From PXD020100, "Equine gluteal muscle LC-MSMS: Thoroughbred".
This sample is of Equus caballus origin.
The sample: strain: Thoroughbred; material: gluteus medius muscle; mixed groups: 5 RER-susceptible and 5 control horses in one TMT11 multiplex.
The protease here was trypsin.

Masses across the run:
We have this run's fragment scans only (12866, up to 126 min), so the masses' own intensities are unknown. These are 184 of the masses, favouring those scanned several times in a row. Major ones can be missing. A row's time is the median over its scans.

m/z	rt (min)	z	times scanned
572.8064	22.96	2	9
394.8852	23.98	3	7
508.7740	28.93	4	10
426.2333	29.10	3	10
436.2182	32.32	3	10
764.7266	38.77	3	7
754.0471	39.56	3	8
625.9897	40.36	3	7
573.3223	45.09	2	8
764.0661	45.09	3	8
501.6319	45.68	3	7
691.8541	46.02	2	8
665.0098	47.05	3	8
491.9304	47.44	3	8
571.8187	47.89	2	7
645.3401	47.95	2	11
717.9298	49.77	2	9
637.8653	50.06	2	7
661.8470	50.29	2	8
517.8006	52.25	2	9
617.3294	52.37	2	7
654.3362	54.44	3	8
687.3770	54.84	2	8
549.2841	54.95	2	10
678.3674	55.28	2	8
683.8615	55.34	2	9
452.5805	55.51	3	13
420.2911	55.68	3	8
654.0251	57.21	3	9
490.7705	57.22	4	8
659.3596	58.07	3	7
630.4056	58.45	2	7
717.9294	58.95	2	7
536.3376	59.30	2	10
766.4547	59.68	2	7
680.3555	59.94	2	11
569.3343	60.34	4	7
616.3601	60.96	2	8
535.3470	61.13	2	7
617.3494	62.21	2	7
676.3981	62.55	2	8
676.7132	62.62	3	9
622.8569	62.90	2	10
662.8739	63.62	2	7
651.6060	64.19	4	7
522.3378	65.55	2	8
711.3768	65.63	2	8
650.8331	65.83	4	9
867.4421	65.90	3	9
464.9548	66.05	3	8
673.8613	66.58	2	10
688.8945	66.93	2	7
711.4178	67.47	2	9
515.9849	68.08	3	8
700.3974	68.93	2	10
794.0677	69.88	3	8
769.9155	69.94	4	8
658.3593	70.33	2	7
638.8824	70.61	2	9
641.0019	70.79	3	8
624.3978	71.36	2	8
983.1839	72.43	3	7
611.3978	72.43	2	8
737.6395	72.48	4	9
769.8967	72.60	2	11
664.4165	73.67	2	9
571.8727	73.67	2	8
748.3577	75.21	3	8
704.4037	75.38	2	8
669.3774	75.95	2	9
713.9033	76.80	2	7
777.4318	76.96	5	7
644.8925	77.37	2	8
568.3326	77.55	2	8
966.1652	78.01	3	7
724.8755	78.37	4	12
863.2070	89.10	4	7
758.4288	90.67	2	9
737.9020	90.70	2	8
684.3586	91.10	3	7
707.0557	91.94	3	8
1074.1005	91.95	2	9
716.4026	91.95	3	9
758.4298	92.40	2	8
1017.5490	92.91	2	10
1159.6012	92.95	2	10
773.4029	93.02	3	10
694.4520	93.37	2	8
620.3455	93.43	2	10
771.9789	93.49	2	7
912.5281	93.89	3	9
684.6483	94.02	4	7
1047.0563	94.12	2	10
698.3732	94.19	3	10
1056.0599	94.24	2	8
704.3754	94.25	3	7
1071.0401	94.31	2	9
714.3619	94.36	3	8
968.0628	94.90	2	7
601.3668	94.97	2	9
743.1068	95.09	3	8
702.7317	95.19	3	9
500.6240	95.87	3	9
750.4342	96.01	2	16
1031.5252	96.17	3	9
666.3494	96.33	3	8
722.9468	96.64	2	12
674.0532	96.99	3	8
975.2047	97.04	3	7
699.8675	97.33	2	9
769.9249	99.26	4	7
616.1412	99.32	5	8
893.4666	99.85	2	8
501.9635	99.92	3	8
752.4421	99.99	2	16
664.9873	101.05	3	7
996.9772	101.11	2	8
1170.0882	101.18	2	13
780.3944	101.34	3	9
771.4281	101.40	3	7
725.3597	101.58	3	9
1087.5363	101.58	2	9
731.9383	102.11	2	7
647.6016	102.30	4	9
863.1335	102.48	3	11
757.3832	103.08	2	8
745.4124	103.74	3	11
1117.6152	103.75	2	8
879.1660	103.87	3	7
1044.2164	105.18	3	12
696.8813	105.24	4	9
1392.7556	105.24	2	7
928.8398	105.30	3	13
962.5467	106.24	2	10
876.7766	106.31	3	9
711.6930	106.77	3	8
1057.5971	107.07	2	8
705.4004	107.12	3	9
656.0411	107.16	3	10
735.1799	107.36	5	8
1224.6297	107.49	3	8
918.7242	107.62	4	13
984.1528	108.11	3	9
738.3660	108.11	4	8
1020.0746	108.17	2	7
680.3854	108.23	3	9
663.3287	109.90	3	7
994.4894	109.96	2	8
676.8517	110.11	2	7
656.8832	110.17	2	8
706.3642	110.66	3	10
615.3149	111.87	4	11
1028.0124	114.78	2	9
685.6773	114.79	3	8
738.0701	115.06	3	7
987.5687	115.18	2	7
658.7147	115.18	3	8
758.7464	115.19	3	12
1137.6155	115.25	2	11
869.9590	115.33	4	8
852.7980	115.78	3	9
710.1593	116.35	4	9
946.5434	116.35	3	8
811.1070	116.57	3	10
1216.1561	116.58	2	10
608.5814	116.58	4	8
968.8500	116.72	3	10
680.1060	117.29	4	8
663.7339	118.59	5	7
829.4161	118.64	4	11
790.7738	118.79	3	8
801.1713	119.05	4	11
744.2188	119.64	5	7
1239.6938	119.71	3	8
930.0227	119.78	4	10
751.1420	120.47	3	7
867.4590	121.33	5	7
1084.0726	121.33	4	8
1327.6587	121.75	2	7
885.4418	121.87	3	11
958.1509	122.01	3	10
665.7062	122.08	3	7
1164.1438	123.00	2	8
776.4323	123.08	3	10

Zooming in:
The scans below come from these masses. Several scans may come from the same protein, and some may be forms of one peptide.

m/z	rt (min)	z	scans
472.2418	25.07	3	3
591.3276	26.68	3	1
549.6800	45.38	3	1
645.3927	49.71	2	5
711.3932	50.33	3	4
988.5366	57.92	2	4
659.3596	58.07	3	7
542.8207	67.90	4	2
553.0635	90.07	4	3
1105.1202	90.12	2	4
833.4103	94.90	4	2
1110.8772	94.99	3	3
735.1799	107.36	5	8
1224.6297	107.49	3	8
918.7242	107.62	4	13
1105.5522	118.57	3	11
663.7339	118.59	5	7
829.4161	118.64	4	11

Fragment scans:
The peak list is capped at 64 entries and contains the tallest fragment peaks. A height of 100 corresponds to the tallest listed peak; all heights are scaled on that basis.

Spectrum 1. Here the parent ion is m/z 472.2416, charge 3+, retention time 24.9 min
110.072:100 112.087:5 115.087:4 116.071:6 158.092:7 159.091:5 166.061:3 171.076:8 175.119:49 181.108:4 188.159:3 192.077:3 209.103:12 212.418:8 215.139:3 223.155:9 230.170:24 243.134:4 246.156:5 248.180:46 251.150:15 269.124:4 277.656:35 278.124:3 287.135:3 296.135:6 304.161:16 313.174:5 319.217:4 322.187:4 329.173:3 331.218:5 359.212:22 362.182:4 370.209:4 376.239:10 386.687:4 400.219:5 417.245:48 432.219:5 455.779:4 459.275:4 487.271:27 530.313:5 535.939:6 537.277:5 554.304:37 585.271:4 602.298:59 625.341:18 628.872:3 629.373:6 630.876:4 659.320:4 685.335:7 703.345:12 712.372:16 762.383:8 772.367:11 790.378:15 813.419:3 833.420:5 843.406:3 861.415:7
Peptide call: (+229.16)-EQDTSAHLER (confidence 99%)
Assignments: 110.072 immonium H | 112.087 immonium R-NH3 | 158.092 y1-NH3+ | 175.119 y1+ | 181.108 internal AH-CO | 209.103 internal AH | 215.139 internal LE-CO | 223.155 internal HL-CO | 230.170 cleaved tag | 243.134 internal LE | 251.150 internal HL | 277.656 y4++ | 278.124 internal SAH-H2O | 287.135 y2-NH3+ | 296.135 internal SAH | 304.161 y2+ | 313.174 y5++ | 322.187 internal AHL | 331.218 a1+ | 359.212 b1+ | 400.219 y3-NH3+ | 417.245 y3+ | 459.275 a2+ | 487.271 b2+ | 537.277 y4-NH3+ | 554.304 y4+ | 585.271 b3-NH3+ | 602.298 b3+ | 625.341 y5+ | 685.335 b4-H2O+ | 703.345 b4+ | 712.372 y6+ | 762.383 a5+ | 772.367 b5-H2O+ | 790.378 b5+ | 813.419 y7+ | 833.420 a6+ | 843.406 b6-H2O+ | 861.415 b6+

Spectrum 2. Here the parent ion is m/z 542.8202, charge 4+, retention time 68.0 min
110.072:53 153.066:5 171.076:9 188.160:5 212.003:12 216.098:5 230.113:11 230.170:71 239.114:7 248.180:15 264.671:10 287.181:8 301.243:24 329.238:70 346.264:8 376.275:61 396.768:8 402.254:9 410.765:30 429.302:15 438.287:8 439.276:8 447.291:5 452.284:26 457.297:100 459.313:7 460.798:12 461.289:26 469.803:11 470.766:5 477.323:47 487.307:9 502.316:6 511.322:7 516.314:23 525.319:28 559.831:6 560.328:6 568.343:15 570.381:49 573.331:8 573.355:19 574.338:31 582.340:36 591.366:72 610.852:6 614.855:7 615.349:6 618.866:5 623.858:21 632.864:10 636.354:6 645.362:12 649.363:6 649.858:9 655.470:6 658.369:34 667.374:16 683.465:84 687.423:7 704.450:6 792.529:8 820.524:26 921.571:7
Peptide call: (+229.16)-VQLLHTQNTSLINTK(+229.16) (confidence 99%)
Assignments: 110.072 immonium H | 216.098 internal NT | 230.113 internal TQ | 230.170 cleaved tag | 239.114 internal HT | 287.181 y3-H2O++ | 301.243 a1+ | 329.238 b1+ | 376.275 y1+ | 402.254 b5-NH3++ | 410.765 b5++ | 429.302 a2+ | 452.284 b6-H2O++ | 457.297 b2+ | 459.313 y2-H2O+ | 461.289 b6++ | 477.323 y2+ | 516.314 b7-H2O++ | 525.319 b7++ | 560.328 y8++ | 570.381 b3+ | 573.331 b8-H2O++ | 573.355 y3-H2O+ | 574.338 y3-NH3+ | 582.340 b8++ | 591.366 y3+ | 623.858 b9-H2O++ | 632.864 b9++ | 655.470 a4+ | 667.374 b10-H2O++ | 683.465 b4+ | 687.423 y4-NH3+ | 704.450 y4+ | 792.529 a5+ | 820.524 b5+ | 921.571 b6+

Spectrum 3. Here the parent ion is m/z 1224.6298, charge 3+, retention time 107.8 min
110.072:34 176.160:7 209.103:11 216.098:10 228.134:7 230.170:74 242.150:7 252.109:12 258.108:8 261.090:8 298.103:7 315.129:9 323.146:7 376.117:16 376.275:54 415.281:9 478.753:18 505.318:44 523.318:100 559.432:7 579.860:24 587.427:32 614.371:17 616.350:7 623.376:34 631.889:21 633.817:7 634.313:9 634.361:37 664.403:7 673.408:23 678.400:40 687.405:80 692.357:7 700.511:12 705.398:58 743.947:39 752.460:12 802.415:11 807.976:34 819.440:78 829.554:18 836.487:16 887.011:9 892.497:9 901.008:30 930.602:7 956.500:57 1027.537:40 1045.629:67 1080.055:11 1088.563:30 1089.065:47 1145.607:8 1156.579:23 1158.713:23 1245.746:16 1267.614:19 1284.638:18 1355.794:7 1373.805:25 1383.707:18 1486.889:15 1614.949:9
Peptide call: (+229.16)-K(+229.16)LETDISQLQGEMEDIVQEAHNAEEK(+229.16) (confidence 99%)
Assignments: 110.072 immonium H | 209.103 internal AH | 216.098 internal SQ | 228.134 internal VQ | 230.170 cleaved tag | 242.150 internal QL | 252.109 internal HN | 258.108 internal QE | 261.090 internal EM | 315.129 internal QGE | 323.146 internal AHN | 376.117 internal MED | 376.275 y1+ | 415.281 b3++ | 478.753 y6++ | 505.318 y2+ | 523.318 b5++ | 559.432 a1+ | 579.860 b6++ | 587.427 b1+ | 614.371 b7-H2O++ | 616.350 y3-H2O+ | 623.376 b7++ | 633.817 y9-H2O++ | 634.313 y9-NH3++ | 634.361 y3+ | 678.400 b8-H2O++ | 687.405 b8++ | 692.357 y10++ | 700.511 b2+ | 705.398 y4+ | 743.947 b9++ | 802.415 y5-NH3+ | 807.976 b10++ | 819.440 y5+ | 829.554 b3+ | 836.487 b11++ | 892.497 b12-NH3++ | 901.008 b12++ | 930.602 b4+ | 956.500 y6+ | 1027.537 y7+ | 1045.629 b5+ | 1080.055 b15-NH3++ | 1088.563 b15++ | 1089.065 b15++ isotope | 1156.579 y8+ | 1158.713 b6+ | 1245.746 b7+ | 1267.614 y9-NH3+ | 1284.638 y9+ | 1355.794 b8-H2O+ | 1373.805 b8+ | 1383.707 y10+ | 1486.889 b9+ | 1614.949 b10+

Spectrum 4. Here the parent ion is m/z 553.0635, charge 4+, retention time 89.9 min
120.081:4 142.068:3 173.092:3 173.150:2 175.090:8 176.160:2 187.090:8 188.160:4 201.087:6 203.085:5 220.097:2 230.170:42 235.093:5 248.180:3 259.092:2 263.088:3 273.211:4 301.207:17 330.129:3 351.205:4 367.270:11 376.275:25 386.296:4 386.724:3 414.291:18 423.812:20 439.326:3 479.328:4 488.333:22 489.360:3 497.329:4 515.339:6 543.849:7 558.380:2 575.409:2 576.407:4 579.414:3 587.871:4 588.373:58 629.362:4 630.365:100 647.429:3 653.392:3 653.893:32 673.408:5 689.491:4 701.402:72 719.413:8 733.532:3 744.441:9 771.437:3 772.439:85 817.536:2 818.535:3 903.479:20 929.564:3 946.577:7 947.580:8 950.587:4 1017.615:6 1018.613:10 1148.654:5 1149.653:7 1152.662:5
Peptide call: (+229.16)-AITDAAMMAEELK(+229.16)K(+229.16) (confidence 99%)
Assignments: 173.092 internal AE-CO | 175.090 internal AM-CO | 201.087 internal AE | 203.085 internal AM | 230.170 cleaved tag | 235.093 internal MM-CO | 259.092 internal EE | 263.088 internal MM | 273.211 a1+ | 301.207 b1+ | 330.129 internal AEE | 367.270 y2++ | 376.275 y1+ | 386.296 a2+ | 414.291 b2+ | 423.812 y3++ | 479.328 y4-H2O++ | 488.333 y4++ | 497.329 b3-H2O+ | 515.339 b3+ | 543.849 y5-H2O++ | 588.373 y6++ | 630.365 b4+ | 653.893 y7++ | 673.408 a5+ | 701.402 b5+ | 719.413 y8++ | 733.532 y2+ | 744.441 a6+ | 772.439 b6+ | 903.479 b7+

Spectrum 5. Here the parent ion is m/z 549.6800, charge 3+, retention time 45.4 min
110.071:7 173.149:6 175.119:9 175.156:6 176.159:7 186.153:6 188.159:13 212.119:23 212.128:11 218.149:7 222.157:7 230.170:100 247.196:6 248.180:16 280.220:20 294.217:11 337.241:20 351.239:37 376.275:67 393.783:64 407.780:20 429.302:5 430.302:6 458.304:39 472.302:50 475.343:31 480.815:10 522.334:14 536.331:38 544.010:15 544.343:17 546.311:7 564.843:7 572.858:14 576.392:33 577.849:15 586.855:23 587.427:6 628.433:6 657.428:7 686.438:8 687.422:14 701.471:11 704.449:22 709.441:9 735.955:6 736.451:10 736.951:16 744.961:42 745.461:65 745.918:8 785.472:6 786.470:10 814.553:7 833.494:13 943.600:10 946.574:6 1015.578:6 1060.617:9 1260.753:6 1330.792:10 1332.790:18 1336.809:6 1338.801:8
Peptide call: (+229.16)-K(+229.16)NLEQTVK(+229.16) (confidence 99%)
Assignments: 230.170 cleaved tag | 294.217 b1++ | 351.239 b2++ | 376.275 y1+ | 407.780 b3++ | 472.302 b4++ | 475.343 y2+ | 536.331 b5++ | 544.010 prec-NH3+++ | 544.343 prec-NH3+++ isotope | 576.392 y3+ | 577.849 b6-H2O++ | 586.855 b6++ | 587.427 b1+ | 686.438 y4-H2O+ | 687.422 y4-NH3+ | 701.471 b2+ | 704.449 y4+ | 814.553 b3+ | 833.494 y5+ | 943.600 b4+ | 946.574 y6+ | 1060.617 y7+

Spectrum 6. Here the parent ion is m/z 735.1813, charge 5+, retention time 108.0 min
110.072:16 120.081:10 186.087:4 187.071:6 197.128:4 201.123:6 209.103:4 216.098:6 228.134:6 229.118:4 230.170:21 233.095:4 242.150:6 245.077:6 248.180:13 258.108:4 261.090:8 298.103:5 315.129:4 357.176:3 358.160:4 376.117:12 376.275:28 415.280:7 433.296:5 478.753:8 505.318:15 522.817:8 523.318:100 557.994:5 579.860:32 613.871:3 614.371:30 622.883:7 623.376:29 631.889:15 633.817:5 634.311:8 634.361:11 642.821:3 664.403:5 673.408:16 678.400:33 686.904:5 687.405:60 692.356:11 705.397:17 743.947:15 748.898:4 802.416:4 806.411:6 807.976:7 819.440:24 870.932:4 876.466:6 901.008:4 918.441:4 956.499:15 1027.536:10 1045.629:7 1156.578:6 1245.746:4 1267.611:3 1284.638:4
The same neutral mass as scan 3, in a different charge state and at about the same time. Shared peaks include scan 3's y4+, y5+, y6+, y6++, y7+, y8+, y9+ and y10++.
Peptide call: (+229.16)-K(+229.16)LETDISQLQGEMEDIVQEAHNAEEK(+229.16) (confidence 99%)
Assignments: 110.072 immonium H | 186.087 internal QG | 187.071 internal GE | 201.123 internal IS | 209.103 internal AH | 216.098 internal SQ | 228.134 internal VQ | 229.118 internal DI | 230.170 cleaved tag | 233.095 internal EM-CO | 242.150 internal QL | 245.077 internal ED | 258.108 internal QE | 261.090 internal EM | 315.129 internal QGE | 357.176 internal VQE | 358.160 internal EDI | 376.117 internal MED | 376.275 y1+ | 415.280 b3++ | 478.753 y6++ | 505.318 y2+ | 523.318 b5++ | 579.860 b6++ | 614.371 b7-H2O++ | 623.376 b7++ | 633.817 y9-H2O++ | 634.311 y9-NH3++ | 634.361 y3+ | 642.821 y9++ | 678.400 b8-H2O++ | 687.405 b8++ | 692.356 y10++ | 705.397 y4+ | 743.947 b9++ | 748.898 y11++ | 802.416 y5-NH3+ | 806.411 y12++ | 807.976 b10++ | 819.440 y5+ | 870.932 y13++ | 901.008 b12++ | 956.499 y6+ | 1027.536 y7+ | 1045.629 b5+ | 1156.578 y8+ | 1245.746 b7+ | 1267.611 y9-NH3+ | 1284.638 y9+

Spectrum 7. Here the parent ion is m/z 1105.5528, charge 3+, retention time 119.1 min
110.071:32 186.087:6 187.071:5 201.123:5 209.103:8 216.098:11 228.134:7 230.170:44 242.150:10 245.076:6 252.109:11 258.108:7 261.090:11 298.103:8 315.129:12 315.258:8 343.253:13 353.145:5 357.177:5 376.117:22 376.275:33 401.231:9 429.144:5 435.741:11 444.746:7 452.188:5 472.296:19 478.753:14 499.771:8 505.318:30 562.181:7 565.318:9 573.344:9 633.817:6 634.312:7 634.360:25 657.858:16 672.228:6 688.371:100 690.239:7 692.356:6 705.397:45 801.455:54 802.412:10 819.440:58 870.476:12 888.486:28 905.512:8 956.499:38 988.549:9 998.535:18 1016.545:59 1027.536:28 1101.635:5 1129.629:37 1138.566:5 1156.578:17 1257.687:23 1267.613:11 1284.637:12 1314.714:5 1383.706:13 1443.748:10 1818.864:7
Relative to scan 3, the neutral mass is about 357.23 Da lighter. Recurring here: that scan's y5+, y6+, y6++, y7+, y8+, y9+, y10+ and y10++.
Peptide call: (+229.16)-LETDISQLQGEMEDIVQEAHNAEEK(+229.16) (confidence 99%)
Assignments: 110.071 immonium H | 186.087 internal QG | 187.071 internal GE | 201.123 internal IS | 209.103 internal AH | 216.098 internal SQ | 228.134 internal VQ | 230.170 cleaved tag | 242.150 internal QL | 245.076 internal ED | 252.109 internal HN | 258.108 internal QE | 261.090 internal EM | 315.129 internal QGE | 315.258 a1+ | 343.253 b1+ | 357.177 internal VQE | 376.117 internal MED | 376.275 y1+ | 452.188 internal EAHN | 472.296 b2+ | 478.753 y6++ | 505.318 y2+ | 573.344 b3+ | 633.817 y9-H2O++ | 634.312 y9-NH3++ | 634.360 y3+ | 688.371 b4+ | 692.356 y10++ | 705.397 y4+ | 801.455 b5+ | 802.412 y5-NH3+ | 819.440 y5+ | 870.476 b6-H2O+ | 888.486 b6+ | 956.499 y6+ | 988.549 a7+ | 998.535 b7-H2O+ | 1016.545 b7+ | 1027.536 y7+ | 1101.635 a8+ | 1129.629 b8+ | 1138.566 y8-H2O+ | 1156.578 y8+ | 1257.687 b9+ | 1267.613 y9-NH3+ | 1284.637 y9+ | 1314.714 b10+ | 1383.706 y10+ | 1443.748 b11+ | 1818.864 b14+

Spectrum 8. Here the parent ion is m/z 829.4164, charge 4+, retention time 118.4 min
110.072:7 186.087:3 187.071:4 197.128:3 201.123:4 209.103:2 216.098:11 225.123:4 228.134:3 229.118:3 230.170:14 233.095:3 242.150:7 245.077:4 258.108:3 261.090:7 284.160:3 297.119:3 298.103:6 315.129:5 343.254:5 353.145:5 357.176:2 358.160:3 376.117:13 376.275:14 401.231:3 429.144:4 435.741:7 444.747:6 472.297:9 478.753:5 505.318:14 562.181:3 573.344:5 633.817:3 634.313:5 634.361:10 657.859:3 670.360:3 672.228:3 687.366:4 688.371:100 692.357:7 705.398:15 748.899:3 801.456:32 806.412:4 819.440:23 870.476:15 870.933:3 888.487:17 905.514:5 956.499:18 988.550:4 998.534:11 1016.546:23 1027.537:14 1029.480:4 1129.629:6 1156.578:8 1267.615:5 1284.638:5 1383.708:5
Same neutral mass as scan 7, at another charge. Shared peaks include scan 7's y5+, y6+, y6++, y7+, y8+, y9+, y10+ and y10++.
Peptide call: (+229.16)-LETDISQLQGEMEDIVQEAHNAEEK(+229.16) (confidence 99%)
Assignments: 110.072 immonium H | 186.087 internal QG | 187.071 internal GE | 201.123 internal IS | 209.103 internal AH | 216.098 internal SQ | 228.134 internal VQ | 229.118 internal DI | 230.170 cleaved tag | 233.095 internal EM-CO | 242.150 internal QL | 245.077 internal ED | 258.108 internal QE | 261.090 internal EM | 297.119 internal QGE-H2O | 315.129 internal QGE | 343.254 b1+ | 357.176 internal VQE | 358.160 internal EDI | 376.117 internal MED | 376.275 y1+ | 472.297 b2+ | 478.753 y6++ | 505.318 y2+ | 573.344 b3+ | 633.817 y9-H2O++ | 634.313 y9-NH3++ | 634.361 y3+ | 670.360 b4-H2O+ | 688.371 b4+ | 692.357 y10++ | 705.398 y4+ | 748.899 y11++ | 801.456 b5+ | 806.412 y12++ | 819.440 y5+ | 870.476 b6-H2O+ | 870.933 y13++ | 888.487 b6+ | 956.499 y6+ | 988.550 a7+ | 998.534 b7-H2O+ | 1016.546 b7+ | 1027.537 y7+ | 1029.480 y16++ | 1129.629 b8+ | 1156.578 y8+ | 1267.615 y9-NH3+ | 1284.638 y9+ | 1383.708 y10+

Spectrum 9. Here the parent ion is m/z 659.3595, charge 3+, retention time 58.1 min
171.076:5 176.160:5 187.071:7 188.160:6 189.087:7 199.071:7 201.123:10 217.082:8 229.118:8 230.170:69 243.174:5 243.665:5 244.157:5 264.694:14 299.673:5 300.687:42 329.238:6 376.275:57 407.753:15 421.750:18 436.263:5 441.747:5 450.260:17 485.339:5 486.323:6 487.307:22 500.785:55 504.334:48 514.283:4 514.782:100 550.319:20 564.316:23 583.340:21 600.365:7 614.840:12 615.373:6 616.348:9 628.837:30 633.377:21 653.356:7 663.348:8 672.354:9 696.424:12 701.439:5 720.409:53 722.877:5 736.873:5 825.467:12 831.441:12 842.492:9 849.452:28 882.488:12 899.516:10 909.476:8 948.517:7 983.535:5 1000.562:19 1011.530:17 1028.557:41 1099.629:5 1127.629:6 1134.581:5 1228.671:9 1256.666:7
Peptide call: (+229.16)-VRDLEGEVESEQK(+229.16) (confidence 99%)
Assignments: 187.071 internal EG | 189.087 internal ES-CO | 199.071 internal ES-H2O | 201.123 internal DL-CO | 217.082 internal ES | 229.118 internal DL | 230.170 cleaved tag | 243.174 b2++ | 244.157 y2-NH3++ | 300.687 b3++ | 329.238 b1+ | 376.275 y1+ | 421.750 b5++ | 441.747 b6-NH3++ | 450.260 b6++ | 485.339 b2+ | 486.323 y2-H2O+ | 487.307 y2-NH3+ | 504.334 y2+ | 514.782 b7++ | 564.316 b8++ | 583.340 b3-NH3+ | 600.365 b3+ | 616.348 y3-NH3+ | 628.837 b9++ | 633.377 y3+ | 653.356 prec-H2O+++ | 663.348 b10-H2O++ | 672.354 b10++ | 696.424 b4-NH3+ | 720.409 y4+ | 736.873 b11++ | 825.467 b5-NH3+ | 831.441 y5-H2O+ | 842.492 b5+ | 849.452 y5+ | 882.488 b6-NH3+ | 899.516 b6+ | 948.517 y6+ | 1000.562 a7+ | 1011.530 b7-NH3+ | 1028.557 b7+ | 1099.629 a8+ | 1127.629 b8+ | 1134.581 y8+ | 1228.671 a9+ | 1256.666 b9+

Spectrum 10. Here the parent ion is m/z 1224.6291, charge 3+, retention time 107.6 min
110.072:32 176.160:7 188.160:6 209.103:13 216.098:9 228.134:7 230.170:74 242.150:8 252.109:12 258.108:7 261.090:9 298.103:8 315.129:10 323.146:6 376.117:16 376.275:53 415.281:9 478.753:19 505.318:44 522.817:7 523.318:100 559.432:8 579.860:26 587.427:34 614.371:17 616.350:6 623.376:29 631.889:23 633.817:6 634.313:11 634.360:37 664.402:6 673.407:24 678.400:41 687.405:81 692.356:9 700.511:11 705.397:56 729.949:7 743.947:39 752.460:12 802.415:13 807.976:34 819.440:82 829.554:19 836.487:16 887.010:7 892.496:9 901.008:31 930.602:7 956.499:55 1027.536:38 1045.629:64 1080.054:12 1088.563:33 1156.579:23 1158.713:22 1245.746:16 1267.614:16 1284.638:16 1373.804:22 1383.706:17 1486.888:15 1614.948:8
Same precursor as scan 3 and at about the same time. Shared peaks include that scan's y5+, y6+, y6++, y7+, y8+, y9+, y10+ and y10++.
Peptide call: (+229.16)-K(+229.16)LETDISQLQGEMEDIVQEAHNAEEK(+229.16) (confidence 99%)
Assignments: 110.072 immonium H | 209.103 internal AH | 216.098 internal SQ | 228.134 internal VQ | 230.170 cleaved tag | 242.150 internal QL | 252.109 internal HN | 258.108 internal QE | 261.090 internal EM | 315.129 internal QGE | 323.146 internal AHN | 376.117 internal MED | 376.275 y1+ | 415.281 b3++ | 478.753 y6++ | 505.318 y2+ | 523.318 b5++ | 559.432 a1+ | 579.860 b6++ | 587.427 b1+ | 614.371 b7-H2O++ | 616.350 y3-H2O+ | 623.376 b7++ | 633.817 y9-H2O++ | 634.313 y9-NH3++ | 634.360 y3+ | 678.400 b8-H2O++ | 687.405 b8++ | 692.356 y10++ | 700.511 b2+ | 705.397 y4+ | 743.947 b9++ | 802.415 y5-NH3+ | 807.976 b10++ | 819.440 y5+ | 829.554 b3+ | 836.487 b11++ | 892.496 b12-NH3++ | 901.008 b12++ | 930.602 b4+ | 956.499 y6+ | 1027.536 y7+ | 1045.629 b5+ | 1080.054 b15-NH3++ | 1088.563 b15++ | 1156.579 y8+ | 1158.713 b6+ | 1245.746 b7+ | 1267.614 y9-NH3+ | 1284.638 y9+ | 1373.804 b8+ | 1383.706 y10+ | 1486.888 b9+ | 1614.948 b10+

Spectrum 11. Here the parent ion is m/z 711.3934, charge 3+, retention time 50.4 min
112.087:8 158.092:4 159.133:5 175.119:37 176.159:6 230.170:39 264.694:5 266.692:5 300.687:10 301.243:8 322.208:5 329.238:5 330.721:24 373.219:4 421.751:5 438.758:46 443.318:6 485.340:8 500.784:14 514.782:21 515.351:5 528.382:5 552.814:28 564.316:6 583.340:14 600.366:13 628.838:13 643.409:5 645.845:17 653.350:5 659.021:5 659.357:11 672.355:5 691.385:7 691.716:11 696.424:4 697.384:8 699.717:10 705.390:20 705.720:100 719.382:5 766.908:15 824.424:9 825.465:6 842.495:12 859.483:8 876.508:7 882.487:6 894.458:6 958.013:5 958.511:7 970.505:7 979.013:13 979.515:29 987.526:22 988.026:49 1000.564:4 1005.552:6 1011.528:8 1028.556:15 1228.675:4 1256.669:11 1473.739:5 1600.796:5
Against scan 9, this peptide measures about 156.10 Da heavier. The peaks in common include that scan's b5+, b5++, b7+, b7++, b8++, b9+, b9++ and b10++. Moved by the same mass: that scan's y4+ to 876.508 (y5+ here), y5+ to 1005.552 (y6+ here).
Peptide call: (+229.16)-VRDLEGEVESEQK(+229.16)R (confidence 99%)
Assignments: 112.087 immonium R-NH3 | 158.092 y1-NH3+ | 175.119 y1+ | 230.170 cleaved tag | 266.692 y2++ | 300.687 b3++ | 301.243 a1+ | 322.208 y3-NH3++ | 329.238 b1+ | 330.721 y3++ | 421.751 b5++ | 438.758 y5++ | 485.340 b2+ | 514.782 b7++ | 515.351 y2-NH3+ | 552.814 y7++ | 564.316 b8++ | 583.340 b3-NH3+ | 600.366 b3+ | 628.838 b9++ | 643.409 y3-NH3+ | 645.845 y9++ | 672.355 b10++ | 696.424 b4-NH3+ | 705.390 prec-H2O+++ | 705.720 prec-NH3+++ | 766.908 y11++ | 824.424 y12++ | 825.465 b5-NH3+ | 842.495 b5+ | 859.483 y5-NH3+ | 876.508 y5+ | 882.487 b6-NH3+ | 1000.564 a7+ | 1005.552 y6+ | 1011.528 b7-NH3+ | 1028.556 b7+ | 1228.675 a9+ | 1256.669 b9+ | 1600.796 b12+

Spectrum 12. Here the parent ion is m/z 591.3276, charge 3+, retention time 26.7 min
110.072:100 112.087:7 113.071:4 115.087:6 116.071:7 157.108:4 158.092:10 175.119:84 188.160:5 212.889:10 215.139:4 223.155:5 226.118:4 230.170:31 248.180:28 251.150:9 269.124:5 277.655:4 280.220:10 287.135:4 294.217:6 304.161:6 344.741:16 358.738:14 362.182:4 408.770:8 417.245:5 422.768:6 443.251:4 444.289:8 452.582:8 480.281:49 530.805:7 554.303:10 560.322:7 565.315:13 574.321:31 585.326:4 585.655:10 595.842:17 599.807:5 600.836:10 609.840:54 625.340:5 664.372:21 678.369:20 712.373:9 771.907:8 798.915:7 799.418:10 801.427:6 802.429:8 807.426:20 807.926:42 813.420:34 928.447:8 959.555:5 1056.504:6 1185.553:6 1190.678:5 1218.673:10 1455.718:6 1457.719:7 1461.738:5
Against scan 1, this peptide measures about 357.26 Da heavier. Recurring here: that scan's y1+, y2+, y3+, y4+, y4++, y5+, y6+ and y7+. Shifted by that mass: scan 1's b3+ to 959.555 (b4+ here), b6+ to 1218.673 (b7+ here).
Peptide call: (+229.16)-K(+229.16)EQDTSAHLER (confidence 99%)
Assignments: 110.072 immonium H | 112.087 immonium R-NH3 | 157.108 y1-H2O+ | 158.092 y1-NH3+ | 175.119 y1+ | 223.155 internal HL-CO | 230.170 cleaved tag | 251.150 internal HL | 277.655 y4++ | 287.135 y2-NH3+ | 294.217 b1++ | 304.161 y2+ | 358.738 b2++ | 417.245 y3+ | 422.768 b3++ | 480.281 b4++ | 530.805 b5++ | 554.303 y4+ | 565.315 b6-H2O++ | 574.321 b6++ | 585.326 prec-H2O+++ | 585.655 prec-NH3+++ | 600.836 b7-H2O++ | 609.840 b7++ | 625.340 y5+ | 678.369 b8++ | 712.373 y6+ | 813.420 y7+ | 928.447 y8+ | 959.555 b4+ | 1056.504 y9+ | 1185.553 y10+ | 1190.678 a7+ | 1218.673 b7+

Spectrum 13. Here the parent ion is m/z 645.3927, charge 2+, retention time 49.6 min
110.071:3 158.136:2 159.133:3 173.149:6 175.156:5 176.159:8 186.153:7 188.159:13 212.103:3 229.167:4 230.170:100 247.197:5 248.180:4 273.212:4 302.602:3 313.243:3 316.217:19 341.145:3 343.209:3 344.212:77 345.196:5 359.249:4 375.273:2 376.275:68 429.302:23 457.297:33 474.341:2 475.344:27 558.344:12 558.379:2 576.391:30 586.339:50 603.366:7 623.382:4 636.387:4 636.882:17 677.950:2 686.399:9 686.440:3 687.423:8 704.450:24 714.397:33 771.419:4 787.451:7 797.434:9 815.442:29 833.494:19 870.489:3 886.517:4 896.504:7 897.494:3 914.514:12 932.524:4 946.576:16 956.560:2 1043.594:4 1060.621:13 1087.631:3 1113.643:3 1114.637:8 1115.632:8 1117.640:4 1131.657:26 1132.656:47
Compared with scan 5, this peptide measures about 357.25 Da lighter. Recurring here: scan 5's y1+, y2+, y3+, y4+, y5+ and y6+. Moved by the same mass: that scan's b3+ to 457.297 (b2+ here), b4+ to 586.339 (b3+ here).
Peptide call: (+229.16)-NLEQTVK(+229.16) (confidence 99%)
Assignments: 230.170 cleaved tag | 316.217 a1+ | 344.212 b1+ | 359.249 y1-NH3+ | 376.275 y1+ | 429.302 a2+ | 457.297 b2+ | 475.344 y2+ | 558.344 a3+ | 558.379 y3-H2O+ | 576.391 y3+ | 586.339 b3+ | 636.387 prec-H2O++ | 636.882 prec-NH3++ | 686.399 a4+ | 686.440 y4-H2O+ | 687.423 y4-NH3+ | 704.450 y4+ | 714.397 b4+ | 787.451 a5+ | 797.434 b5-H2O+ | 815.442 b5+ | 833.494 y5+ | 886.517 a6+ | 896.504 b6-H2O+ | 897.494 b6-NH3+ | 914.514 b6+ | 946.576 y6+

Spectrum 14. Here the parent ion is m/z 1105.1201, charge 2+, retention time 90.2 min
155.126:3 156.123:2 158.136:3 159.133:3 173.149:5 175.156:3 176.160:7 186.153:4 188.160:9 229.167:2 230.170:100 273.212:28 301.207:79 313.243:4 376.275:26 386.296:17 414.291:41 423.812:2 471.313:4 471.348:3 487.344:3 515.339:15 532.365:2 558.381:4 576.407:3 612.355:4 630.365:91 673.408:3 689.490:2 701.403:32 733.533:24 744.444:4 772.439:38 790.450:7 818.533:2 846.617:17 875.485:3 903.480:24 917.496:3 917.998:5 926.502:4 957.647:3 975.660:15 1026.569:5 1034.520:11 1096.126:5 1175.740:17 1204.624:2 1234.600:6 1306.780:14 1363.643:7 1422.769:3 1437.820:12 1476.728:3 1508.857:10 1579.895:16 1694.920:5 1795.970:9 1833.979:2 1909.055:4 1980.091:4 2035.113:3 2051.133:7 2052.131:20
Same neutral mass as scan 4, in a different charge state and at about the same time. Recurring here: that scan's b2+, b3+, b4+, b5+, b6+, b7+, y1+ and y2+.
Peptide call: (+229.16)-AITDAAMMAEELK(+229.16)K(+229.16) (confidence 99%)
Assignments: 230.170 cleaved tag | 273.212 a1+ | 301.207 b1+ | 376.275 y1+ | 386.296 a2+ | 414.291 b2+ | 471.348 internal LK(+229.16) | 487.344 a3+ | 515.339 b3+ | 612.355 b4-H2O+ | 630.365 b4+ | 673.408 a5+ | 701.403 b5+ | 733.533 y2+ | 744.444 a6+ | 772.439 b6+ | 790.450 y10++ | 846.617 y3+ | 875.485 a7+ | 903.480 b7+ | 917.496 b13++ | 917.998 b13++ isotope | 957.647 y4-H2O+ | 975.660 y4+ | 1034.520 b8+ | 1096.126 prec-H2O++ | 1175.740 y6+ | 1234.600 b10+ | 1306.780 y7+ | 1363.643 b11+ | 1437.820 y8+ | 1476.728 b12+ | 1508.857 y9+ | 1579.895 y10+ | 1694.920 y11+ | 1795.970 y12+ | 1833.979 b13+ | 1909.055 y13+

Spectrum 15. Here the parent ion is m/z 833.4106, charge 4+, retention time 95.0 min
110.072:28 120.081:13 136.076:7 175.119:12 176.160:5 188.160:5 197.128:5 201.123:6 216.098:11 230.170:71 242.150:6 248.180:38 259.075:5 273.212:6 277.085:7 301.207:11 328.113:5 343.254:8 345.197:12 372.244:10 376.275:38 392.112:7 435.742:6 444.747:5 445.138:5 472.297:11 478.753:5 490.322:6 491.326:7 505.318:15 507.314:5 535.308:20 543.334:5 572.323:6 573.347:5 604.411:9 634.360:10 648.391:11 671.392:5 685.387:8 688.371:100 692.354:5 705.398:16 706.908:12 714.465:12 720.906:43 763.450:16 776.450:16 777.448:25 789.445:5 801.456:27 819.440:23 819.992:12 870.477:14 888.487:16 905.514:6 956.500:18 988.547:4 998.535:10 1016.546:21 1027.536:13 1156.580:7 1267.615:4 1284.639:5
Relative to scan 7, this peptide measures about 15.98 Da heavier. Shared peaks include that scan's y4+, y5+, y6+, y6++, y7+, y8+, y9+ and y10++.
Peptide call: (+229.16)-LETDISQLQGEM(+15.99)EDIVQEAHNAEEK(+229.16) (confidence 99%)
Assignments: 110.072 immonium H | 201.123 internal IS | 216.098 internal SQ | 230.170 cleaved tag | 242.150 internal QL | 259.075 internal EM(+15.99)-H2O | 277.085 internal EM(+15.99) | 343.254 b1+ | 376.275 y1+ | 392.112 internal M(+15.99)ED | 472.297 b2+ | 478.753 y6++ | 505.318 y2+ | 573.347 b3+ | 634.360 y3+ | 688.371 b4+ | 692.354 y10++ | 705.398 y4+ | 801.456 b5+ | 819.440 y5+ | 870.477 b6-H2O+ | 888.487 b6+ | 956.500 y6+ | 988.547 a7+ | 998.535 b7-H2O+ | 1016.546 b7+ | 1027.536 y7+ | 1156.580 y8+ | 1267.615 y9-NH3+ | 1284.639 y9+

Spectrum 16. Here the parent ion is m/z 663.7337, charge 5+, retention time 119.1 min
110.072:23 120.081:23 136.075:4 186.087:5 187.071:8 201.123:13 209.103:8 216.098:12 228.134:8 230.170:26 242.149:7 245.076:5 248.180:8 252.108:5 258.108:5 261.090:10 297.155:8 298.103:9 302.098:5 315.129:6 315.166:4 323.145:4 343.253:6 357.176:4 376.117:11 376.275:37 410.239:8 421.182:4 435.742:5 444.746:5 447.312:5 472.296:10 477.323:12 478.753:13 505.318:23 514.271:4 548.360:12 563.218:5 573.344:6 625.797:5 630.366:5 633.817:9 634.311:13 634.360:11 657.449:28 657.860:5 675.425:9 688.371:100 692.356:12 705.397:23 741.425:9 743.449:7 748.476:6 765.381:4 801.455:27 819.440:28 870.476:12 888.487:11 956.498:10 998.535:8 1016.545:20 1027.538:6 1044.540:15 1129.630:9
The same neutral mass as scan 8, at another charge. Recurring here: that scan's y2+, y3+, y4+, y5+, y6+, y6++, y7+ and y10++.
Peptide call: (+229.16)-LETDISQLQGEMEDIVQEAHNAEEK(+229.16) (confidence 99%)
Assignments: 110.072 immonium H | 186.087 internal QG | 187.071 internal GE | 201.123 internal IS | 209.103 internal AH | 216.098 internal SQ | 228.134 internal VQ | 230.170 cleaved tag | 242.149 internal QL | 245.076 internal ED | 252.108 internal HN | 258.108 internal QE | 261.090 internal EM | 315.129 internal QGE | 323.145 internal AHN | 343.253 b1+ | 357.176 internal VQE | 376.117 internal MED | 376.275 y1+ | 472.296 b2+ | 478.753 y6++ | 505.318 y2+ | 514.271 y7++ | 573.344 b3+ | 633.817 y9-H2O++ | 634.311 y9-NH3++ | 634.360 y3+ | 688.371 b4+ | 692.356 y10++ | 705.397 y4+ | 801.455 b5+ | 819.440 y5+ | 870.476 b6-H2O+ | 888.487 b6+ | 956.498 y6+ | 998.535 b7-H2O+ | 1016.545 b7+ | 1027.538 y7+ | 1129.630 b8+

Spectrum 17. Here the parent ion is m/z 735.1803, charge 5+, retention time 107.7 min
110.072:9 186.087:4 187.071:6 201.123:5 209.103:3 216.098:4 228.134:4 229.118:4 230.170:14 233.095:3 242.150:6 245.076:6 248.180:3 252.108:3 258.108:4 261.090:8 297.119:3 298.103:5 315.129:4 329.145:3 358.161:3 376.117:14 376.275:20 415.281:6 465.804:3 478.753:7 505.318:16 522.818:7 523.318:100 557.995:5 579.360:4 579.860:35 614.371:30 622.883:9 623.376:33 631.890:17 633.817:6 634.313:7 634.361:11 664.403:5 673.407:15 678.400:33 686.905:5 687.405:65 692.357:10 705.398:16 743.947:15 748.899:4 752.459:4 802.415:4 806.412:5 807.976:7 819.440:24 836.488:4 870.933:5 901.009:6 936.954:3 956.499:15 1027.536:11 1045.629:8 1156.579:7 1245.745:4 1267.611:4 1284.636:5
Same neutral mass as scan 10, at another charge and at about the same time. The peaks in common include that scan's y4+, y5+, y6+, y6++, y7+, y8+, y9+ and y10++.
Peptide call: (+229.16)-K(+229.16)LETDISQLQGEMEDIVQEAHNAEEK(+229.16) (confidence 99%)
Assignments: 110.072 immonium H | 186.087 internal QG | 187.071 internal GE | 201.123 internal IS | 209.103 internal AH | 216.098 internal SQ | 228.134 internal VQ | 229.118 internal DI | 230.170 cleaved tag | 233.095 internal EM-CO | 242.150 internal QL | 245.076 internal ED | 252.108 internal HN | 258.108 internal QE | 261.090 internal EM | 297.119 internal QGE-H2O | 315.129 internal QGE | 329.145 internal QEA | 358.161 internal EDI | 376.117 internal MED | 376.275 y1+ | 415.281 b3++ | 465.804 b4++ | 478.753 y6++ | 505.318 y2+ | 523.318 b5++ | 579.860 b6++ | 614.371 b7-H2O++ | 623.376 b7++ | 633.817 y9-H2O++ | 634.313 y9-NH3++ | 634.361 y3+ | 678.400 b8-H2O++ | 687.405 b8++ | 692.357 y10++ | 705.398 y4+ | 743.947 b9++ | 748.899 y11++ | 802.415 y5-NH3+ | 806.412 y12++ | 807.976 b10++ | 819.440 y5+ | 836.488 b11++ | 870.933 y13++ | 901.009 b12++ | 956.499 y6+ | 1027.536 y7+ | 1045.629 b5+ | 1156.579 y8+ | 1245.745 b7+ | 1267.611 y9-NH3+ | 1284.636 y9+

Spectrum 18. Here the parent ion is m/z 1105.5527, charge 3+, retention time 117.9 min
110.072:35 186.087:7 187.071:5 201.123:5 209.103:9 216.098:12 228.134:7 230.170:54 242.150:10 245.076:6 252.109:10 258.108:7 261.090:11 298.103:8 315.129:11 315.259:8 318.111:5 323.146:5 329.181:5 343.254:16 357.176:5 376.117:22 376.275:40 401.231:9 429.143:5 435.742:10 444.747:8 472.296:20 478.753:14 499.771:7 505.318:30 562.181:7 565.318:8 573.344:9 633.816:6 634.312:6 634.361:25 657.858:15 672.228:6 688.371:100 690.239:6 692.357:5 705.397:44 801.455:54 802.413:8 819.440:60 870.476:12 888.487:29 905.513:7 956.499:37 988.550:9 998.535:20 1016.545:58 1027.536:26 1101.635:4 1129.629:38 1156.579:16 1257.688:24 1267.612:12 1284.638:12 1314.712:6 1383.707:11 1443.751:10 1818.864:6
The same neutral mass as scan 8, in a different charge state and at about the same time. Shared peaks include that scan's y5+, y6+, y6++, y7+, y8+, y9+, y10+ and y10++.
Peptide call: (+229.16)-LETDISQLQGEMEDIVQEAHNAEEK(+229.16) (confidence 99%)
Assignments: 110.072 immonium H | 186.087 internal QG | 187.071 internal GE | 201.123 internal IS | 209.103 internal AH | 216.098 internal SQ | 228.134 internal VQ | 230.170 cleaved tag | 242.150 internal QL | 245.076 internal ED | 252.109 internal HN | 258.108 internal QE | 261.090 internal EM | 315.129 internal QGE | 315.259 a1+ | 318.111 internal GEM | 323.146 internal AHN | 329.181 internal ISQ | 343.254 b1+ | 357.176 internal VQE | 376.117 internal MED | 376.275 y1+ | 472.296 b2+ | 478.753 y6++ | 505.318 y2+ | 573.344 b3+ | 633.816 y9-H2O++ | 634.312 y9-NH3++ | 634.361 y3+ | 688.371 b4+ | 692.357 y10++ | 705.397 y4+ | 801.455 b5+ | 802.413 y5-NH3+ | 819.440 y5+ | 870.476 b6-H2O+ | 888.487 b6+ | 956.499 y6+ | 988.550 a7+ | 998.535 b7-H2O+ | 1016.545 b7+ | 1027.536 y7+ | 1101.635 a8+ | 1129.629 b8+ | 1156.579 y8+ | 1257.688 b9+ | 1267.612 y9-NH3+ | 1284.638 y9+ | 1314.712 b10+ | 1383.707 y10+ | 1443.751 b11+ | 1818.864 b14+

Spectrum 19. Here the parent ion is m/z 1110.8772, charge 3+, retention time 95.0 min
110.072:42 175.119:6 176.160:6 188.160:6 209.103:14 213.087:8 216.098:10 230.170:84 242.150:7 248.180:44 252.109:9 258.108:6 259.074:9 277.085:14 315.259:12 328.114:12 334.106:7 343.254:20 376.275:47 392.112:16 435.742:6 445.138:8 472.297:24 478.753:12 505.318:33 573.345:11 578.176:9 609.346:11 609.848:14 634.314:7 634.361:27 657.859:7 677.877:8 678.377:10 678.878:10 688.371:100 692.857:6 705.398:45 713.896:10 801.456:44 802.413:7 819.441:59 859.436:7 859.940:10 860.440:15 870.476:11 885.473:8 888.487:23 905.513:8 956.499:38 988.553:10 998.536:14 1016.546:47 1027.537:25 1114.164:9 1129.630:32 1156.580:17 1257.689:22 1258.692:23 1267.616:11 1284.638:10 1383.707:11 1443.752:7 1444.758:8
Same neutral mass as scan 15, at another charge and at about the same time. Recurring here: that scan's y3+, y4+, y5+, y6+, y6++, y7+, y8+ and y9+.
Peptide call: (+229.16)-LETDISQLQGEM(+15.99)EDIVQEAHNAEEK(+229.16) (confidence 99%)
Assignments: 110.072 immonium H | 209.103 internal AH | 216.098 internal SQ | 230.170 cleaved tag | 242.150 internal QL | 252.109 internal HN | 258.108 internal QE | 259.074 internal EM(+15.99)-H2O | 277.085 internal EM(+15.99) | 315.259 a1+ | 334.106 internal GEM(+15.99) | 343.254 b1+ | 376.275 y1+ | 392.112 internal M(+15.99)ED | 472.297 b2+ | 478.753 y6++ | 505.318 y2+ | 573.345 b3+ | 634.314 y9-NH3++ | 634.361 y3+ | 688.371 b4+ | 705.398 y4+ | 801.456 b5+ | 802.413 y5-NH3+ | 819.441 y5+ | 870.476 b6-H2O+ | 888.487 b6+ | 956.499 y6+ | 988.553 a7+ | 998.536 b7-H2O+ | 1016.546 b7+ | 1027.537 y7+ | 1129.630 b8+ | 1156.580 y8+ | 1257.689 b9+ | 1258.692 b9+ isotope | 1267.616 y9-NH3+ | 1284.638 y9+ | 1383.707 y10+ | 1443.752 b11+ | 1444.758 b11+ isotope

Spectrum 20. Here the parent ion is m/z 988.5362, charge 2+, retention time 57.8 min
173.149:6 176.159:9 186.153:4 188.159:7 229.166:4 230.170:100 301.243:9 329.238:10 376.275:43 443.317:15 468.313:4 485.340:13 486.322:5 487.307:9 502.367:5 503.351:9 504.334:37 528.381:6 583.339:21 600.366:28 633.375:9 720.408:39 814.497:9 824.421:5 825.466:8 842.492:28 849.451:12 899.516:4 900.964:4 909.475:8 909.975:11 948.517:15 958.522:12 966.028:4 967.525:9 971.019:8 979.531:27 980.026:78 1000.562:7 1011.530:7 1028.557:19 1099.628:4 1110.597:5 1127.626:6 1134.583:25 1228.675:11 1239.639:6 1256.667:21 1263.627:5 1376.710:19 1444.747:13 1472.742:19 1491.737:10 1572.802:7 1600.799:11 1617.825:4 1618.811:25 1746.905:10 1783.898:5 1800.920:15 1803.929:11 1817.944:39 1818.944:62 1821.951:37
The same neutral mass as scan 9, in a different charge state and at about the same time. Shared peaks include scan 9's b9+, y1+, y2+, y3+, y4+, y5+, y6+ and y8+.
Peptide call: (+229.16)-VRDLEGEVESEQK(+229.16) (confidence 99%)
Assignments: 230.170 cleaved tag | 301.243 a1+ | 329.238 b1+ | 376.275 y1+ | 468.313 b2-NH3+ | 485.340 b2+ | 486.322 y2-H2O+ | 487.307 y2-NH3+ | 504.334 y2+ | 583.339 b3-NH3+ | 600.366 b3+ | 633.375 y3+ | 720.408 y4+ | 814.497 a5+ | 824.421 y12++ | 825.466 b5-NH3+ | 842.492 b5+ | 849.451 y5+ | 899.516 b6+ | 948.517 y6+ | 979.531 prec-H2O++ | 980.026 prec-NH3++ | 1000.562 a7+ | 1011.530 b7-NH3+ | 1028.557 b7+ | 1099.628 a8+ | 1110.597 b8-NH3+ | 1127.626 b8+ | 1134.583 y8+ | 1228.675 a9+ | 1239.639 b9-NH3+ | 1256.667 b9+ | 1263.627 y9+ | 1376.710 y10+ | 1444.747 a11+ | 1472.742 b11+ | 1491.737 y11+ | 1572.802 a12+ | 1600.799 b12+

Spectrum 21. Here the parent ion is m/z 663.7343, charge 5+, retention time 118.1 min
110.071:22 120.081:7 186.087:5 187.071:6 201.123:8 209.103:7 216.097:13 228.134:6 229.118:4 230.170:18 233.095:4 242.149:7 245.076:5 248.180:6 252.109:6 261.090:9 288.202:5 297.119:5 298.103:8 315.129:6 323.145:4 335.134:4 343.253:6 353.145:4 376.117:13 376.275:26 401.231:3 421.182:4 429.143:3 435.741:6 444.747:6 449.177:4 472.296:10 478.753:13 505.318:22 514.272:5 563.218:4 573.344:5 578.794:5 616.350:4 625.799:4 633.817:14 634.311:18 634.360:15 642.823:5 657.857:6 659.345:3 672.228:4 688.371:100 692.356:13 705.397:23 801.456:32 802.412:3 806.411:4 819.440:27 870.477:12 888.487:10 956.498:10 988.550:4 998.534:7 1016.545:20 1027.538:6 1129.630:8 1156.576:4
Same neutral mass as scan 18, at another charge and at about the same time. The peaks in common include that scan's y3+, y4+, y5+, y6+, y6++, y7+, y8+ and y10++.
Peptide call: (+229.16)-LETDISQLQGEMEDIVQEAHNAEEK(+229.16) (confidence 99%)
Assignments: 110.071 immonium H | 186.087 internal QG | 187.071 internal GE | 201.123 internal IS | 209.103 internal AH | 216.097 internal SQ | 228.134 internal VQ | 229.118 internal DI | 230.170 cleaved tag | 233.095 internal EM-CO | 242.149 internal QL | 245.076 internal ED | 252.109 internal HN | 261.090 internal EM | 297.119 internal QGE-H2O | 315.129 internal QGE | 323.145 internal AHN | 343.253 b1+ | 376.117 internal MED | 376.275 y1+ | 472.296 b2+ | 478.753 y6++ | 505.318 y2+ | 514.272 y7++ | 573.344 b3+ | 578.794 y8++ | 616.350 y3-H2O+ | 633.817 y9-H2O++ | 634.311 y9-NH3++ | 634.360 y3+ | 642.823 y9++ | 688.371 b4+ | 692.356 y10++ | 705.397 y4+ | 801.456 b5+ | 802.412 y5-NH3+ | 806.411 y12++ | 819.440 y5+ | 870.477 b6-H2O+ | 888.487 b6+ | 956.498 y6+ | 988.550 a7+ | 998.534 b7-H2O+ | 1016.545 b7+ | 1027.538 y7+ | 1129.630 b8+ | 1156.576 y8+

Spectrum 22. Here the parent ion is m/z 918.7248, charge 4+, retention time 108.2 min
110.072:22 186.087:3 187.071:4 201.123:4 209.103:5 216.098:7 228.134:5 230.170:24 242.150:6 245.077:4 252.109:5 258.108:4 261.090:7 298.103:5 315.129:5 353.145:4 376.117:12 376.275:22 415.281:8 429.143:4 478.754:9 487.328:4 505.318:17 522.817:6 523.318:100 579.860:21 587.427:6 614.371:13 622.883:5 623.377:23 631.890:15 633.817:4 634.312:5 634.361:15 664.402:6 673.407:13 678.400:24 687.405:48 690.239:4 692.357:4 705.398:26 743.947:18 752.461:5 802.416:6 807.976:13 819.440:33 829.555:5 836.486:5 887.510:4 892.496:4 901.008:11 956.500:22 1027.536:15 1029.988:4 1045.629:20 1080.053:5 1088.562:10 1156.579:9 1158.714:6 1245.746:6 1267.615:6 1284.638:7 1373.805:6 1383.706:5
Same neutral mass as scan 6, at another charge and at about the same time. The peaks in common include that scan's y4+, y5+, y6+, y6++, y7+, y8+, y9+ and y10++.
Peptide call: (+229.16)-K(+229.16)LETDISQLQGEMEDIVQEAHNAEEK(+229.16) (confidence 99%)
Assignments: 110.072 immonium H | 186.087 internal QG | 187.071 internal GE | 201.123 internal IS | 209.103 internal AH | 216.098 internal SQ | 228.134 internal VQ | 230.170 cleaved tag | 242.150 internal QL | 245.077 internal ED | 252.109 internal HN | 258.108 internal QE | 261.090 internal EM | 315.129 internal QGE | 376.117 internal MED | 376.275 y1+ | 415.281 b3++ | 478.754 y6++ | 505.318 y2+ | 523.318 b5++ | 579.860 b6++ | 587.427 b1+ | 614.371 b7-H2O++ | 623.377 b7++ | 633.817 y9-H2O++ | 634.312 y9-NH3++ | 634.361 y3+ | 678.400 b8-H2O++ | 687.405 b8++ | 692.357 y10++ | 705.398 y4+ | 743.947 b9++ | 802.416 y5-NH3+ | 807.976 b10++ | 819.440 y5+ | 829.555 b3+ | 836.486 b11++ | 892.496 b12-NH3++ | 901.008 b12++ | 956.500 y6+ | 1027.536 y7+ | 1045.629 b5+ | 1080.053 b15-NH3++ | 1088.562 b15++ | 1156.579 y8+ | 1158.714 b6+ | 1245.746 b7+ | 1267.615 y9-NH3+ | 1284.638 y9+ | 1373.805 b8+ | 1383.706 y10+

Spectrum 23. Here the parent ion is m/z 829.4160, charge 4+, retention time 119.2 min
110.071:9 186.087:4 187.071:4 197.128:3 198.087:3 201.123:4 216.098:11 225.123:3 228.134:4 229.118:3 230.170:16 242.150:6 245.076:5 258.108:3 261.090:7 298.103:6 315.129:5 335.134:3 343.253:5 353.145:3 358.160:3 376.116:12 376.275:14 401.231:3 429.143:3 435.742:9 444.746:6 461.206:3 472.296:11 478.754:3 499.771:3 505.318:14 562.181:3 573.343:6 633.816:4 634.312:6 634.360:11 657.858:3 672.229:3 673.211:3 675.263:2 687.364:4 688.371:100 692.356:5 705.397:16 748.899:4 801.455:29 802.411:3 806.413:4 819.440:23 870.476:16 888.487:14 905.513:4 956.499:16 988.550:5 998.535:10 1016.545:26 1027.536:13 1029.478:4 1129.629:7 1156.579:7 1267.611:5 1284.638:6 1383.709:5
Same neutral mass as scan 21, in a different charge state. Shared peaks include that scan's y4+, y5+, y6+, y6++, y7+, y8+, y10++ and y12++.
Peptide call: (+229.16)-LETDISQLQGEMEDIVQEAHNAEEK(+229.16) (confidence 99%)
Assignments: 110.071 immonium H | 186.087 internal QG | 187.071 internal GE | 198.087 internal SQ-H2O | 201.123 internal IS | 216.098 internal SQ | 228.134 internal VQ | 229.118 internal DI | 230.170 cleaved tag | 242.150 internal QL | 245.076 internal ED | 258.108 internal QE | 261.090 internal EM | 315.129 internal QGE | 343.253 b1+ | 358.160 internal EDI | 376.116 internal MED | 376.275 y1+ | 472.296 b2+ | 478.754 y6++ | 505.318 y2+ | 573.343 b3+ | 633.816 y9-H2O++ | 634.312 y9-NH3++ | 634.360 y3+ | 688.371 b4+ | 692.356 y10++ | 705.397 y4+ | 748.899 y11++ | 801.455 b5+ | 802.411 y5-NH3+ | 806.413 y12++ | 819.440 y5+ | 870.476 b6-H2O+ | 888.487 b6+ | 956.499 y6+ | 988.550 a7+ | 998.535 b7-H2O+ | 1016.545 b7+ | 1027.536 y7+ | 1029.478 y16++ | 1129.629 b8+ | 1156.579 y8+ | 1267.611 y9-NH3+ | 1284.638 y9+ | 1383.709 y10+

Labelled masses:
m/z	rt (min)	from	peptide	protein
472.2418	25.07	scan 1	(+229.16)-EQDTSAHLER	MYH1 (or a close relative)
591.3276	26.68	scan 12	(+229.16)-K(+229.16)EQDTSAHLER	MYH1 (or a close relative)
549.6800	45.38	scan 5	(+229.16)-K(+229.16)NLEQTVK(+229.16)	MYH1 (or a close relative)
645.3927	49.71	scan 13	(+229.16)-NLEQTVK(+229.16)	MYH1 (or a close relative)
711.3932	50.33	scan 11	(+229.16)-VRDLEGEVESEQK(+229.16)R	MYH1
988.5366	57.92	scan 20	(+229.16)-VRDLEGEVESEQK(+229.16)	MYH1
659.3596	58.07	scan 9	(+229.16)-VRDLEGEVESEQK(+229.16)	MYH1
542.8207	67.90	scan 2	(+229.16)-VQLLHTQNTSLINTK(+229.16)	MYH1 (or a close relative)
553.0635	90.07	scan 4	(+229.16)-AITDAAMMAEELK(+229.16)K(+229.16)	MYH1 (or a close relative)
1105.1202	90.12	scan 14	(+229.16)-AITDAAMMAEELK(+229.16)K(+229.16)	MYH1 (or a close relative)
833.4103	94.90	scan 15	(+229.16)-LETDISQLQGEM(+15.99)EDIVQEAHNAEEK(+229.16)	MYH1
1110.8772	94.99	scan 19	(+229.16)-LETDISQLQGEM(+15.99)EDIVQEAHNAEEK(+229.16)	MYH1
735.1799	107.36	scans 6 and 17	(+229.16)-K(+229.16)LETDISQLQGEMEDIVQEAHNAEEK(+229.16)	MYH1
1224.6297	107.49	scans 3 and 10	(+229.16)-K(+229.16)LETDISQLQGEMEDIVQEAHNAEEK(+229.16)	MYH1
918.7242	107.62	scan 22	(+229.16)-K(+229.16)LETDISQLQGEMEDIVQEAHNAEEK(+229.16)	MYH1
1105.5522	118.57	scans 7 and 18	(+229.16)-LETDISQLQGEMEDIVQEAHNAEEK(+229.16)	MYH1
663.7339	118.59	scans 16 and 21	(+229.16)-LETDISQLQGEMEDIVQEAHNAEEK(+229.16)	MYH1
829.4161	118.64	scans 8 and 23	(+229.16)-LETDISQLQGEMEDIVQEAHNAEEK(+229.16)	MYH1

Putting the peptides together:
- Scans 1, 2, 3, 4, 5, 6, 7, 8, 9, 10, 11, 12, 13, 14, 15, 16, 17, 18, 19, 20, 21, 22 and 23: 10 peptides of Myosin-1 (MYH1, Q8MJV0). These scans cover residues 1716-1730, 1732-1757, 1761-1784, 1787-1794 and 1822-1835 of its 1938 residues. 6 of the peptides could also come from a close relative.